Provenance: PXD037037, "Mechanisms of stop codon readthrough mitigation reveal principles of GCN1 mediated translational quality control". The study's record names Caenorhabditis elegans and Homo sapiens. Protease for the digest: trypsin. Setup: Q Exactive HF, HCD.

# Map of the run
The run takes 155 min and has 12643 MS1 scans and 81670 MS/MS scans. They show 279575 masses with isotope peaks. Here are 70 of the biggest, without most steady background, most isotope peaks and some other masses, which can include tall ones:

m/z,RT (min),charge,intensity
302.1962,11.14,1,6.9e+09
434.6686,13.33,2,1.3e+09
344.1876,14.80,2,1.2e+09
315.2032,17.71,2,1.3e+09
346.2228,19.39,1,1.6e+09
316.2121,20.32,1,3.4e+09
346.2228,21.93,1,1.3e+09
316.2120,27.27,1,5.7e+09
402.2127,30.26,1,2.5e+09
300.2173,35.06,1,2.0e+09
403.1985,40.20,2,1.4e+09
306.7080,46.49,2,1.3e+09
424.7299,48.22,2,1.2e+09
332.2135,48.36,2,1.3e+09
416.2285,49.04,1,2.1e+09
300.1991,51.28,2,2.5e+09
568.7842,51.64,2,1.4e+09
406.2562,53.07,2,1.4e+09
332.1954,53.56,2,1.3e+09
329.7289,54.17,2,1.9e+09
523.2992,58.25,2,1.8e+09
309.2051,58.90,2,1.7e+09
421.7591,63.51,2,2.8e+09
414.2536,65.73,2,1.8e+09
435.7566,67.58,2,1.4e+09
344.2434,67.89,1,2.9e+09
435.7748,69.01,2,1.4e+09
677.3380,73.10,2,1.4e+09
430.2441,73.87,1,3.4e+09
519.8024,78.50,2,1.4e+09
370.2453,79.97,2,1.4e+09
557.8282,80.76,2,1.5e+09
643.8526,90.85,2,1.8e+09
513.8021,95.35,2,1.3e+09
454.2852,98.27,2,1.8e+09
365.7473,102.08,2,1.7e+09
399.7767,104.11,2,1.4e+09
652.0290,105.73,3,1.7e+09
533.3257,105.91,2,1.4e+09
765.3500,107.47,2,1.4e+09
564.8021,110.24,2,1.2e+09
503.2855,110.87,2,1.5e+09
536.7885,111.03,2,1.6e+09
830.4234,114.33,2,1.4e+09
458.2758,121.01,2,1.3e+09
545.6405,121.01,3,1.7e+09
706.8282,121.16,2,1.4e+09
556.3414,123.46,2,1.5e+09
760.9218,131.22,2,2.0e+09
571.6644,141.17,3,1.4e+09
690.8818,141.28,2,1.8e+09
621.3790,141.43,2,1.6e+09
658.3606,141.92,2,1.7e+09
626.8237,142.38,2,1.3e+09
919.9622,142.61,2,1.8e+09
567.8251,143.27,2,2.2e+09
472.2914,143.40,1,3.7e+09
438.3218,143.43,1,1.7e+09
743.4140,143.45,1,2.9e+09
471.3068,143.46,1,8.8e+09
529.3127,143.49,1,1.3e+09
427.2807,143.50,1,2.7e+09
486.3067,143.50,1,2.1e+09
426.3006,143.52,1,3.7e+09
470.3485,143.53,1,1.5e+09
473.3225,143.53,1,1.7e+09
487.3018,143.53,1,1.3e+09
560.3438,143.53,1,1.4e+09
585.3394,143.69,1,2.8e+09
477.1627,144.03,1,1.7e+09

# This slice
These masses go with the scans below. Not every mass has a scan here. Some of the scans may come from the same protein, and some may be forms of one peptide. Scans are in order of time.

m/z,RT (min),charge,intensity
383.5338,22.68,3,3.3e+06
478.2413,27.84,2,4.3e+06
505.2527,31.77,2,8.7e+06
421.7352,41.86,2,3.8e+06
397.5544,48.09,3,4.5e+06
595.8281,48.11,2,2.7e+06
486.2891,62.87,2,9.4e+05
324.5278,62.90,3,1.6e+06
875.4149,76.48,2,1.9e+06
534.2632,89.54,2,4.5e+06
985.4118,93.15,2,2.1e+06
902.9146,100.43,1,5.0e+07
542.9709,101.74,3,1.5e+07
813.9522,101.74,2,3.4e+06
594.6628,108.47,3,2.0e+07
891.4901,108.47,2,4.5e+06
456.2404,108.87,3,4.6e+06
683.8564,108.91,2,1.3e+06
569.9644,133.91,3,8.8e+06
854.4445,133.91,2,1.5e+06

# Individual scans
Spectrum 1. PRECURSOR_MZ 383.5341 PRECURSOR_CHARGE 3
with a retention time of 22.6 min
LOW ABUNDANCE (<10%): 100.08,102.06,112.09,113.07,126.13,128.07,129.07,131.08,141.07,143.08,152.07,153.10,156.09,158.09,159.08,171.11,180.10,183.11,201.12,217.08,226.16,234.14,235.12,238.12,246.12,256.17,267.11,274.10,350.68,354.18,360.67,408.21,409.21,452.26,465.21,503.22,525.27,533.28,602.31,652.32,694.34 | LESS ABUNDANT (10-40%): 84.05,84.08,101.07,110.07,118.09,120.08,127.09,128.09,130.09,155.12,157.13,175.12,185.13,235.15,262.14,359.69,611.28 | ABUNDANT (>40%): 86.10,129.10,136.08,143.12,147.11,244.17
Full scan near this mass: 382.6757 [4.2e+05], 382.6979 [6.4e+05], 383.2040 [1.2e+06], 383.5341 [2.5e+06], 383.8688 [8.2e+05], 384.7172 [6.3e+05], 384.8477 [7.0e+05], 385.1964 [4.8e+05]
Match: GIYPHEPAHK, probability 0.98
Source protein: Pescadillo homolog (lpd-7, Q95Y89)
Peak identities: 147.11 -> y1 | 452.26 -> y4 | 359.69 -> y6^2 | 408.21 -> y7^2 | 171.11 -> b2 | 129.10 -> y1-H2O | 130.09 -> y1-NH3 | 350.68 -> y6-H2O^2 | 153.10 -> b2-H2O | 143.12 -> a2 | 84.05 -> immonium E-H2O | 84.08 -> immonium K-NH3 | 86.10 -> immonium L/I | 102.06 -> immonium E | 110.07 -> immonium H | 136.08 -> immonium Y

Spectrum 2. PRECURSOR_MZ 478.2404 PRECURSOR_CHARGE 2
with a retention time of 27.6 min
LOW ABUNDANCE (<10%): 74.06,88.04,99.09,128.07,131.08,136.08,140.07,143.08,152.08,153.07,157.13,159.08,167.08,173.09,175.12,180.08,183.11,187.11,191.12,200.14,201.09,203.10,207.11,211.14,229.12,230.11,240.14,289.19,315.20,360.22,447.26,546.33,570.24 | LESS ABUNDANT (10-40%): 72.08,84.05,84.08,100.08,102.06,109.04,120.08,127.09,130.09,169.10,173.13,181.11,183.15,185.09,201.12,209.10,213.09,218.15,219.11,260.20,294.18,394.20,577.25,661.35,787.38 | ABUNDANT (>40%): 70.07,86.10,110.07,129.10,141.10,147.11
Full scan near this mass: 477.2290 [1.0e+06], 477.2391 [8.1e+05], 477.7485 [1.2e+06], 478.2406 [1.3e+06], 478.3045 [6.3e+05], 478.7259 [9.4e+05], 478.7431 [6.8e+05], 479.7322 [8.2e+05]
Match: PAPIDEDAK, probability 0.95
Source protein: Probable serine--tRNA ligase, cytoplasmic (sars-1, Q18678)
Peak identities: 147.11 -> y1 | 218.15 -> y2 | 577.25 -> y5 | 787.38 -> y7 | 394.20 -> y7^2 | 169.10 -> b2 | 129.10 -> y1-H2O | 130.09 -> y1-NH3 | 200.14 -> y2-H2O | 201.12 -> y2-NH3 | 141.10 -> a2 | 570.24 -> int PIDED | 70.07 -> immonium P | 84.05 -> immonium E-H2O | 84.08 -> immonium K-NH3 | 86.10 -> immonium L/I | 88.04 -> immonium D | 102.06 -> immonium E

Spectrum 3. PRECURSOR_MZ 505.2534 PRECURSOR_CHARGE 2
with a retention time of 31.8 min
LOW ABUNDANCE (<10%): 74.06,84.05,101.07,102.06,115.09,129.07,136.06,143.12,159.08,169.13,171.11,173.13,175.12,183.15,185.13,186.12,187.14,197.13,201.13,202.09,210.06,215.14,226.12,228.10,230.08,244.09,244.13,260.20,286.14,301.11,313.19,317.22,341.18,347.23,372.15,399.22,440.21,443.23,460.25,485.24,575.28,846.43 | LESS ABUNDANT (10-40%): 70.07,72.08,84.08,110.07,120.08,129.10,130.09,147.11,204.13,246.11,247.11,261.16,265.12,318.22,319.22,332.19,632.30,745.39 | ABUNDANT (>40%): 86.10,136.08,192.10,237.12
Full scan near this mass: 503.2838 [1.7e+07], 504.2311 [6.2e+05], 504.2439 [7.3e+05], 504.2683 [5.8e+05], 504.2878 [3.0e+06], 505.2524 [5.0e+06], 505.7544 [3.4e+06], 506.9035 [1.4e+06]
Match: YTLGDQANK, probability 0.99
Source protein: Histone H1.4 (hil-4, O17536)
Peak identities: 147.11 -> y1 | 261.16 -> y2 | 332.19 -> y3 | 460.25 -> y4 | 575.28 -> y5 | 632.30 -> y6 | 745.39 -> y7 | 846.43 -> y8 | 265.12 -> b2 | 129.10 -> y1-H2O | 130.09 -> y1-NH3 | 244.13 -> y2-NH3 | 443.23 -> y4-NH3 | 247.11 -> b2-H2O | 237.12 -> a2 | 143.12 -> int LG-CO | 171.11 -> int LG | 187.14 -> int TL-CO | 197.13 -> int TL-H2O | 215.14 -> int TL | 244.09 -> int DQ | 301.11 -> int GDQ | 372.15 -> int GDQA | 74.06 -> immonium T | 84.05 -> immonium Q-NH3 | 84.08 -> immonium K-NH3 | 86.10 -> immonium L/I | 101.07 -> immonium Q | 136.08 -> immonium Y

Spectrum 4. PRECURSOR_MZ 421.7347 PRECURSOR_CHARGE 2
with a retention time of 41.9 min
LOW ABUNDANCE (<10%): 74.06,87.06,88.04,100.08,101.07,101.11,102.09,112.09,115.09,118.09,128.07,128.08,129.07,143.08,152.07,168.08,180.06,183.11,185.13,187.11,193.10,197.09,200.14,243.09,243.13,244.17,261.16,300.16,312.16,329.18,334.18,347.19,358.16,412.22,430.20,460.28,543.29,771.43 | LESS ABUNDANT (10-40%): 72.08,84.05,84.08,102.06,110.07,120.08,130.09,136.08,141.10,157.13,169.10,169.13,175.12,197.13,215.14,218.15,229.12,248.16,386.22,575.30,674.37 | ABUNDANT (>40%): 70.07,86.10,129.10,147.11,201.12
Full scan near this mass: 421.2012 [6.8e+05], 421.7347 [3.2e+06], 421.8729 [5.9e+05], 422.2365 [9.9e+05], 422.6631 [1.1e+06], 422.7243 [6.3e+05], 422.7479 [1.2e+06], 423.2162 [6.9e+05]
Match: APVDLEAK, probability 0.99
Source protein: Probable manganese-transporting ATPase catp-8 (catp-8, P90747)
Peak identities: 147.11 -> y1 | 218.15 -> y2 | 347.19 -> y3 | 460.28 -> y4 | 575.30 -> y5 | 674.37 -> y6 | 771.43 -> y7 | 386.22 -> y7^2 | 169.10 -> b2 | 129.10 -> y1-H2O | 130.09 -> y1-NH3 | 200.14 -> y2-H2O | 201.12 -> y2-NH3 | 329.18 -> y3-H2O | 141.10 -> a2 | 169.13 -> int PV-CO | 197.13 -> int PV | 215.14 -> int LE-CO | 229.12 -> int DL | 243.13 -> int LE | 312.16 -> int PVD | 358.16 -> int DLE | 70.07 -> immonium P | 72.08 -> immonium V | 84.05 -> immonium E-H2O | 84.08 -> immonium K-NH3 | 86.10 -> immonium L/I | 88.04 -> immonium D | 101.11 -> immonium K | 102.06 -> immonium E

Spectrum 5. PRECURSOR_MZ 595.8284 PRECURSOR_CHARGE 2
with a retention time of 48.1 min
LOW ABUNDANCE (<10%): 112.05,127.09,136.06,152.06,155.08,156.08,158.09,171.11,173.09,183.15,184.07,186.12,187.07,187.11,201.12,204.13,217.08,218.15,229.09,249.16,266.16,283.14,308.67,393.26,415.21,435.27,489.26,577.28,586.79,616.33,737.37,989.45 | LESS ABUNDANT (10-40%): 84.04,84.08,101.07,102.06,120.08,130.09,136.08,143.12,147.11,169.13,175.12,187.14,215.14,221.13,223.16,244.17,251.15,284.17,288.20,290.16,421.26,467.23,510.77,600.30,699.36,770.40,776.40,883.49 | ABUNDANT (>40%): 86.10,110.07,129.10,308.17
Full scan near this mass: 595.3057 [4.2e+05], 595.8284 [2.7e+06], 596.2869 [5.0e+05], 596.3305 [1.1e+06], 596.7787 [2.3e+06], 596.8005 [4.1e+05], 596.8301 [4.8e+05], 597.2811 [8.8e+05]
Match: GIHIAVGQMHK, probability 0.99
Source protein: Pescadillo homolog (lpd-7, Q95Y89)
Peak identities: 147.11 -> y1 | 284.17 -> y2 | 415.21 -> y3 | 600.30 -> y5 | 699.36 -> y6 | 770.40 -> y7 | 883.49 -> y8 | 510.77 -> y9^2 | 171.11 -> b2 | 308.17 -> b3 | 421.26 -> b4 | 129.10 -> y1-H2O | 130.09 -> y1-NH3 | 266.16 -> y2-H2O | 290.16 -> b3-H2O | 143.12 -> a2 | 393.26 -> a4 | 223.16 -> int IH-CO | 251.15 -> int IH | 435.27 -> int IHIA | 84.04 -> immonium Q-NH3 | 84.08 -> immonium K-NH3 | 86.10 -> immonium L/I | 101.07 -> immonium Q | 110.07 -> immonium H

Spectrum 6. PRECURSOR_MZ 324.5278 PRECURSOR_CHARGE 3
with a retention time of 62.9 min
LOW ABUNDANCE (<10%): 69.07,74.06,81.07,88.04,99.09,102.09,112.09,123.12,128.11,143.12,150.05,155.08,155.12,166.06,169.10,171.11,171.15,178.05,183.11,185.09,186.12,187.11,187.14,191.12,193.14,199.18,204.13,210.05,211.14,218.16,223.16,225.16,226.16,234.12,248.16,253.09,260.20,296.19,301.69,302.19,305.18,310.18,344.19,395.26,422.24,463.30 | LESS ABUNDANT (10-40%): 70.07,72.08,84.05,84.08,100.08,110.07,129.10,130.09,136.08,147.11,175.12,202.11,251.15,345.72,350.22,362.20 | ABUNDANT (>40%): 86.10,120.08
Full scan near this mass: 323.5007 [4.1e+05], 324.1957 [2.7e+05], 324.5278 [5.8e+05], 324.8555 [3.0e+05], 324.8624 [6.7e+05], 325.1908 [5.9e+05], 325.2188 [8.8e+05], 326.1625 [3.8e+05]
Match: LHVIFGGTK, probability 0.99
Source protein: Probable manganese-transporting ATPase catp-8 (catp-8, P90747) (or a close relative)
Peak identities: 147.11 -> y1 | 74.06 -> y1^2 | 248.16 -> y2 | 305.18 -> y3 | 362.20 -> y4 | 251.15 -> b2 | 350.22 -> b3 | 463.30 -> b4 | 129.10 -> y1-H2O | 130.09 -> y1-NH3 | 344.19 -> y4-H2O | 223.16 -> a2 | 72.08 -> immonium V | 84.08 -> immonium K-NH3 | 86.10 -> immonium L/I | 110.07 -> immonium H | 120.08 -> immonium F

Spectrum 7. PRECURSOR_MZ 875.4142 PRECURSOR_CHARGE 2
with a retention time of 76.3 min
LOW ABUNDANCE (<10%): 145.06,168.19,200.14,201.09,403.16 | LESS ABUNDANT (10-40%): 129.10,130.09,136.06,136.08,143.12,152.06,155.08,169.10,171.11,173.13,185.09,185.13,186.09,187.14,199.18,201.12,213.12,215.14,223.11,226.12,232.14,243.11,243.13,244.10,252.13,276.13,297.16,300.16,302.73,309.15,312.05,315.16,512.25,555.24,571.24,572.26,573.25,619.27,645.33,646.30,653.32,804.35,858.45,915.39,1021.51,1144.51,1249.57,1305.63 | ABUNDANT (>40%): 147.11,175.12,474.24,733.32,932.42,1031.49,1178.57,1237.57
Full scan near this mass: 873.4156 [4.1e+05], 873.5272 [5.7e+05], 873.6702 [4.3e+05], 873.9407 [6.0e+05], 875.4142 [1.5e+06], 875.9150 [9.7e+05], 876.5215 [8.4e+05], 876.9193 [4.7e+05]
Match: GLESNAFVQASGN(deam)GANGR, probability 0.95
Source protein: Histone H1.4 (hil-4, O17536)
Peak identities: 175.12 -> y1 | 232.14 -> y2 | 474.24 -> y5 | 646.30 -> y7 | 733.32 -> y8 | 804.35 -> y9 | 932.42 -> y10 | 1031.49 -> y11 | 1178.57 -> y12 | 171.11 -> b2 | 300.16 -> b3 | 572.26 -> b6 | 915.39 -> y10-NH3 | 555.24 -> b6-NH3 | 1144.51 -> b12-NH3 | 143.12 -> a2 | 145.06 -> int SG | 186.09 -> int NA | 215.14 -> int LE-CO | 243.11 -> int GAN | 243.13 -> int LE

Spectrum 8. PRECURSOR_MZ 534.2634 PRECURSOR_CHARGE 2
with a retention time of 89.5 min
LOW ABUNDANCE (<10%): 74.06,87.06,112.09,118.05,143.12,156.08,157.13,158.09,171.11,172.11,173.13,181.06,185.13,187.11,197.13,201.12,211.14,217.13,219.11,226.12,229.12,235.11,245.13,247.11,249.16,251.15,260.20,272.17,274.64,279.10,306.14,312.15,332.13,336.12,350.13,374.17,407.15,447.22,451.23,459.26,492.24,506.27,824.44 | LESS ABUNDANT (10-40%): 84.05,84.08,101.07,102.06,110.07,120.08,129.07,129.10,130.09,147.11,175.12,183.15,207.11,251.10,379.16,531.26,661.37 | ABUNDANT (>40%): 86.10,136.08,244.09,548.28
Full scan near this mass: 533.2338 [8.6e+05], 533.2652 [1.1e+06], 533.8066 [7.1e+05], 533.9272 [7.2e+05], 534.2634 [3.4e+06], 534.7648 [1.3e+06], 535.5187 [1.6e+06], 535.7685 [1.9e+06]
Match: AGDYIPFER, probability 0.99
Source protein: Pescadillo homolog (lpd-7, Q95Y89)
Peak identities: 175.12 -> y1 | 451.23 -> y3 | 548.28 -> y4 | 274.64 -> y4^2 | 661.37 -> y5 | 824.44 -> y6 | 129.07 -> b2 | 244.09 -> b3 | 407.15 -> b4 | 158.09 -> y1-NH3 | 531.26 -> y4-NH3 | 101.07 -> a2 | 379.16 -> a4 | 183.15 -> int IP-CO | 211.14 -> int IP | 217.13 -> int PF-CO | 245.13 -> int PF | 251.10 -> int DY-CO | 279.10 -> int DY | 336.12 -> int GDY | 374.17 -> int PFE | 84.05 -> immonium E-H2O | 86.10 -> immonium L/I | 102.06 -> immonium E | 112.09 -> immonium R-NH3 | 120.08 -> immonium F | 136.08 -> immonium Y

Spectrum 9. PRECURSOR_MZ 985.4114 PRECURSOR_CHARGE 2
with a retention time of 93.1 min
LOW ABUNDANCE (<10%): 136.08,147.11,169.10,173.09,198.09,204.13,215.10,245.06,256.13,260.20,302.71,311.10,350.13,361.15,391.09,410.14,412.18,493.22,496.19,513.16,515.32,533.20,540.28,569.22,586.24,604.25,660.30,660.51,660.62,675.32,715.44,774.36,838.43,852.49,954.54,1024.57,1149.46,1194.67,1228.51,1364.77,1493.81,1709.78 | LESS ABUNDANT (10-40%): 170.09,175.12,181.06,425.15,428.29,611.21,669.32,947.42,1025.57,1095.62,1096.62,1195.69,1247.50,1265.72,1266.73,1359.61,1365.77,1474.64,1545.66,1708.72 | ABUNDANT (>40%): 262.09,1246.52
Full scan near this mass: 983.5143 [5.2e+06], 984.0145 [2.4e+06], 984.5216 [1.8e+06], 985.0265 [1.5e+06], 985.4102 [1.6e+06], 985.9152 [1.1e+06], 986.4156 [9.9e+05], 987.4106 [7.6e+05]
Match: NM(ox)YADLPSDYDETYTR, probability 0.99
Source protein: Probable manganese-transporting ATPase catp-8 (catp-8, P90747)
Peak identities: 175.12 -> y1 | 540.28 -> y4 | 669.32 -> y5 | 947.42 -> y7 | 1149.46 -> y9 | 1246.52 -> y10 | 1359.61 -> y11 | 1474.64 -> y12 | 1545.66 -> y13 | 1708.72 -> y14 | 262.09 -> b2 | 425.15 -> b3 | 496.19 -> b4 | 611.21 -> b5 | 1228.51 -> y10-H2O | 198.09 -> b2-CH4SO | 245.06 -> b2-NH3 | 361.15 -> b3-CH4SO | 311.10 -> int M(ox)Y | 350.13 -> int YAD | 136.08 -> immonium Y

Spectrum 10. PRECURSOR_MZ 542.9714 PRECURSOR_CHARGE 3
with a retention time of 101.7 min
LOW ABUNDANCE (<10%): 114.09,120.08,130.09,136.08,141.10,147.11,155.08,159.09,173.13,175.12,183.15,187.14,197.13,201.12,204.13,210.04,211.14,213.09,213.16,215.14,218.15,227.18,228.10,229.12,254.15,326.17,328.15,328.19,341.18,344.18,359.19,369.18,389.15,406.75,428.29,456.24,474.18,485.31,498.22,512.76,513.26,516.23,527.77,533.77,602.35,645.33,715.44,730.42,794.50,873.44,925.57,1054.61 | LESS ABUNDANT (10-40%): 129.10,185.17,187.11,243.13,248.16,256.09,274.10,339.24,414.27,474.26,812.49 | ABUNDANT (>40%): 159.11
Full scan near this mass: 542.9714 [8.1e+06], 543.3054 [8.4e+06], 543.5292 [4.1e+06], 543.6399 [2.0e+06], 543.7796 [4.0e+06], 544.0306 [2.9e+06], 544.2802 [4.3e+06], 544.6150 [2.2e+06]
Match: SVDGTIELPLKPETK, probability 0.99
Source protein: Probable manganese-transporting ATPase catp-8 (catp-8, P90747)
Peak identities: 147.11 -> y1 | 248.16 -> y2 | 474.26 -> y4 | 602.35 -> y5 | 715.44 -> y6 | 812.49 -> y7 | 406.75 -> y7^2 | 925.57 -> y8 | 1054.61 -> y9 | 187.11 -> b2 | 129.10 -> y1-H2O | 130.09 -> y1-NH3 | 359.19 -> y3-H2O | 456.24 -> y4-H2O | 229.12 -> y4-NH3^2 | 159.11 -> a2 | 183.15 -> int LP-CO | 187.14 -> int TI-CO | 197.13 -> int TI-H2O | 211.14 -> int LP | 215.14 -> int TI | 243.13 -> int IE | 256.09 -> int DGT-H2O | 274.10 -> int DGT | 326.17 -> int TIE-H2O | 328.15 -> int PET | 339.24 -> int PLK | 344.18 -> int TIE

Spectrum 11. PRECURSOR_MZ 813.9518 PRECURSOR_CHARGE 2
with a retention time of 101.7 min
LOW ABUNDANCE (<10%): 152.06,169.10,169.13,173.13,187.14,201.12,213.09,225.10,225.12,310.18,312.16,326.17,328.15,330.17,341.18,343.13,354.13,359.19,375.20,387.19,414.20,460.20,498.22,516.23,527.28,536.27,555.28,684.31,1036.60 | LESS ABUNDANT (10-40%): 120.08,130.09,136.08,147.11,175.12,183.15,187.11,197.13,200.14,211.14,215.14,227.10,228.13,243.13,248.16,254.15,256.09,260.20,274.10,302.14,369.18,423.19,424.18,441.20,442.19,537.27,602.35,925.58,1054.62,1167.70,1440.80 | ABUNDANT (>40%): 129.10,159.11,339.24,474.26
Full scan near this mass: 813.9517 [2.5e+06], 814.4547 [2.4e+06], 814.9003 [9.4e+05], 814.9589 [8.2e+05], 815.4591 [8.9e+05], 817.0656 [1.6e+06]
Same neutral mass as scan 10, at another charge and at about the same time. Recurring here: that scan's b2, y1, y2, y4, y5, y8 and y9.
Match: SVDGTIELPLKPETK, probability 0.99
Source protein: Probable manganese-transporting ATPase catp-8 (catp-8, P90747)
Peak identities: 147.11 -> y1 | 248.16 -> y2 | 474.26 -> y4 | 602.35 -> y5 | 925.58 -> y8 | 1054.62 -> y9 | 1167.70 -> y10 | 1440.80 -> y13 | 187.11 -> b2 | 302.14 -> b3 | 460.20 -> b5 | 129.10 -> y1-H2O | 130.09 -> y1-NH3 | 359.19 -> y3-H2O | 1036.60 -> y9-H2O | 169.10 -> b2-H2O | 442.19 -> b5-H2O | 555.28 -> b6-H2O | 159.11 -> a2 | 183.15 -> int LP-CO | 187.14 -> int TI-CO | 197.13 -> int TI-H2O | 211.14 -> int LP | 215.14 -> int TI | 225.12 -> int IE-H2O | 227.10 -> int PE | 243.13 -> int IE | 256.09 -> int DGT-H2O | 274.10 -> int DGT | 328.15 -> int PET | 339.24 -> int PLK | 387.19 -> int DGTI

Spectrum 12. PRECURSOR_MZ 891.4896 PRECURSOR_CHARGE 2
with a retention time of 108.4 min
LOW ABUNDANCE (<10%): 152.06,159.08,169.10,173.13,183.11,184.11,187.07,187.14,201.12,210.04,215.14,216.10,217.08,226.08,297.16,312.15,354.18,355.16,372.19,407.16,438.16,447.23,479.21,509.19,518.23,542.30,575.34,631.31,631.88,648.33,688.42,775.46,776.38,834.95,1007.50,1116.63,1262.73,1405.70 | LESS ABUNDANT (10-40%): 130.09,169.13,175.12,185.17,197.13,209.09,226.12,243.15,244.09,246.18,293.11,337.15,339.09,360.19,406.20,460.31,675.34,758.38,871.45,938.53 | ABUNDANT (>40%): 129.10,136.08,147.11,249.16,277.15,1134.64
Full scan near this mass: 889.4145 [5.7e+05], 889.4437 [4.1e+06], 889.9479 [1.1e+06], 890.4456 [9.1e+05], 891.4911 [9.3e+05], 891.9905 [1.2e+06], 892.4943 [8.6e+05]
Match: LYENKPVYSLDTIVK, probability 0.99
Source protein: Pescadillo homolog (lpd-7, Q95Y89)
Peak identities: 147.11 -> y1 | 246.18 -> y2 | 460.31 -> y4 | 575.34 -> y5 | 688.42 -> y6 | 775.46 -> y7 | 938.53 -> y8 | 1134.64 -> y10 | 1262.73 -> y11 | 631.88 -> y11^2 | 834.95 -> y14^2 | 277.15 -> b2 | 406.20 -> b3 | 648.33 -> b5 | 129.10 -> y1-H2O | 130.09 -> y1-NH3 | 1116.63 -> y10-H2O | 631.31 -> b5-NH3 | 1405.70 -> b12-H2O | 249.16 -> a2 | 169.13 -> int PV-CO | 173.13 -> int SL-CO | 183.11 -> int SL-H2O | 187.14 -> int TI-CO | 197.13 -> int PV | 201.12 -> int SL | 215.14 -> int TI | 216.10 -> int EN-CO | 217.08 -> int DT | 226.08 -> int EN-H2O | 243.15 -> int NK | 244.09 -> int EN | 293.11 -> int YE | 354.18 -> int ENK-H2O | 360.19 -> int PVY | 372.19 -> int ENK | 407.16 -> int YEN | 447.23 -> int PVYS | 479.21 -> int YSLD | 675.34 -> int PVYSLD | 136.08 -> immonium Y

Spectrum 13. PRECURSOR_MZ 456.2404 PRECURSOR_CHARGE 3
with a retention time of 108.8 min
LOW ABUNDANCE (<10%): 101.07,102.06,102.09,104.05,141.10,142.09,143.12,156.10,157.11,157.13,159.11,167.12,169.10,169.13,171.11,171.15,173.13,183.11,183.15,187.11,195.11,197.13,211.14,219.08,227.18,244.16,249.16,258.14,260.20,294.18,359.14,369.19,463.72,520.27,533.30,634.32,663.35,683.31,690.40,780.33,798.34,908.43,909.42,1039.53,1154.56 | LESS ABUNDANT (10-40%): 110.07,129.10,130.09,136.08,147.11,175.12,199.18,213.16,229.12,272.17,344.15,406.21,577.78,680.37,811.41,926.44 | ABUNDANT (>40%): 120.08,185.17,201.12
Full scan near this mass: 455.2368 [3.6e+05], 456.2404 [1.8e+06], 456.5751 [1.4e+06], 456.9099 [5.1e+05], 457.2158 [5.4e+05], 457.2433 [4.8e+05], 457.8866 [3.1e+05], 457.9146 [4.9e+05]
Match: VLDIDMFRTEK, probability 0.99
Source protein: Probable serine--tRNA ligase, cytoplasmic (sars-1, Q18678)
Peak identities: 147.11 -> y1 | 533.30 -> y4 | 680.37 -> y5 | 811.41 -> y6 | 406.21 -> y6^2 | 926.44 -> y7 | 463.72 -> y7^2 | 1039.53 -> y8 | 520.27 -> y8^2 | 1154.56 -> y9 | 577.78 -> y9^2 | 634.32 -> y10^2 | 213.16 -> b2 | 129.10 -> y1-H2O | 130.09 -> y1-NH3 | 258.14 -> y2-H2O | 663.35 -> y5-NH3 | 908.43 -> y7-H2O | 909.42 -> y7-NH3 | 185.17 -> a2 | 201.12 -> int LD-CO | 229.12 -> int LD | 344.15 -> int DID | 102.06 -> immonium E | 104.05 -> immonium M | 120.08 -> immonium F

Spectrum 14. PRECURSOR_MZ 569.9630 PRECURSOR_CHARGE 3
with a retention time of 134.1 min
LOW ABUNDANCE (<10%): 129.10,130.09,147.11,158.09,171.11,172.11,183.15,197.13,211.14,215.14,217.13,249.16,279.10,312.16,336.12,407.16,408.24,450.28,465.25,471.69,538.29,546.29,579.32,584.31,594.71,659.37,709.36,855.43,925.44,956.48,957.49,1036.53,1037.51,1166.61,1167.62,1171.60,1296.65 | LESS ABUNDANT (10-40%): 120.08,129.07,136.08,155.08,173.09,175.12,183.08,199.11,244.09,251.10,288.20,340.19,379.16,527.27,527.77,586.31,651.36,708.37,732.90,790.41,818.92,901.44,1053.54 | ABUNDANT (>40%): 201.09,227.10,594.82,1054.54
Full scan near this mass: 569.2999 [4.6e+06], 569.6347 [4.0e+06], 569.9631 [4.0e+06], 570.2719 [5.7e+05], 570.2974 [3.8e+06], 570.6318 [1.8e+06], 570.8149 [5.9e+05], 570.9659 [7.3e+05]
Relative to scan 8, the neutral mass is about 640.35 Da heavier. Recurring here: that scan's b2, b3, b4 and y1. Shifted by that mass, divided by the ion's charge: scan 8's y4^2 to 594.82 (y9^2 here).
Match: AGDYIPFERLEELR, probability 0.99
Source protein: Pescadillo homolog (lpd-7, Q95Y89)
Peak identities: 175.12 -> y1 | 288.20 -> y2 | 546.29 -> y4 | 659.37 -> y5 | 408.24 -> y6^2 | 594.82 -> y9^2 | 651.36 -> y10^2 | 732.90 -> y11^2 | 790.41 -> y12^2 | 527.27 -> y12^3 | 818.92 -> y13^2 | 129.07 -> b2 | 244.09 -> b3 | 407.16 -> b4 | 158.09 -> y1-NH3 | 1171.60 -> y9-NH3 | 586.31 -> y9-NH3^2 | 379.16 -> a4 | 336.12 -> int GDY | 120.08 -> immonium F | 136.08 -> immonium Y

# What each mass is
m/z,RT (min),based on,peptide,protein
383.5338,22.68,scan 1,GIYPHEPAHK,lpd-7
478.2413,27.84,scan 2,PAPIDEDAK,sars-1
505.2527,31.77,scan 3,YTLGDQANK,hil-4
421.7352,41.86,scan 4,APVDLEAK,catp-8
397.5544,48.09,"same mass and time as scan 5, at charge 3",GIHIAVGQMHK,lpd-7
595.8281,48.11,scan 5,GIHIAVGQMHK,lpd-7
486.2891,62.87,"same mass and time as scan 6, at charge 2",LHVIFGGTK,catp-8 (or a close relative)
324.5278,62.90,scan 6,LHVIFGGTK,catp-8 (or a close relative)
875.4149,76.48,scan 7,GLESNAFVQASGN(deam)GANGR,hil-4
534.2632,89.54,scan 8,AGDYIPFER,lpd-7
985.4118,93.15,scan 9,NM(ox)YADLPSDYDETYTR,catp-8
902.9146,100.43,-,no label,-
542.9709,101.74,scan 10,SVDGTIELPLKPETK,catp-8
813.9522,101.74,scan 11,SVDGTIELPLKPETK,catp-8
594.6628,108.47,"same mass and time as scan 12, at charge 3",LYENKPVYSLDTIVK,lpd-7
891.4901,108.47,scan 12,LYENKPVYSLDTIVK,lpd-7
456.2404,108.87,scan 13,VLDIDMFRTEK,sars-1
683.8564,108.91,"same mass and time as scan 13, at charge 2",VLDIDMFRTEK,sars-1
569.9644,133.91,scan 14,AGDYIPFERLEELR,lpd-7
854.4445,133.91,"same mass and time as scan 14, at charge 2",AGDYIPFERLEELR,lpd-7

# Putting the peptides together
- Scans 1, 5, 8, 12 and 14: 5 peptides of Pescadillo homolog (lpd-7, Q95Y89). These scans cover residues 42-51, 107-121, 414-427 and 461-471 of its 531 residues.
- Scans 2 and 13: 2 peptides of Probable serine--tRNA ligase, cytoplasmic (sars-1, Q18678). These scans cover residues 2-12 and 473-481 of its 487 residues.
- Scans 3 and 7: 2 peptides of Histone H1.4 (hil-4, O17536). These scans cover residues 85-93 and 105-122 of its 253 residues.
- Scans 4, 6, 9, 10 and 11: 4 peptides of Probable manganese-transporting ATPase catp-8 (catp-8, P90747). These scans cover residues 330-338, 615-630, 739-753 and 1065-1072 of its 1178 residues. 1 of the peptides could also come from a close relative.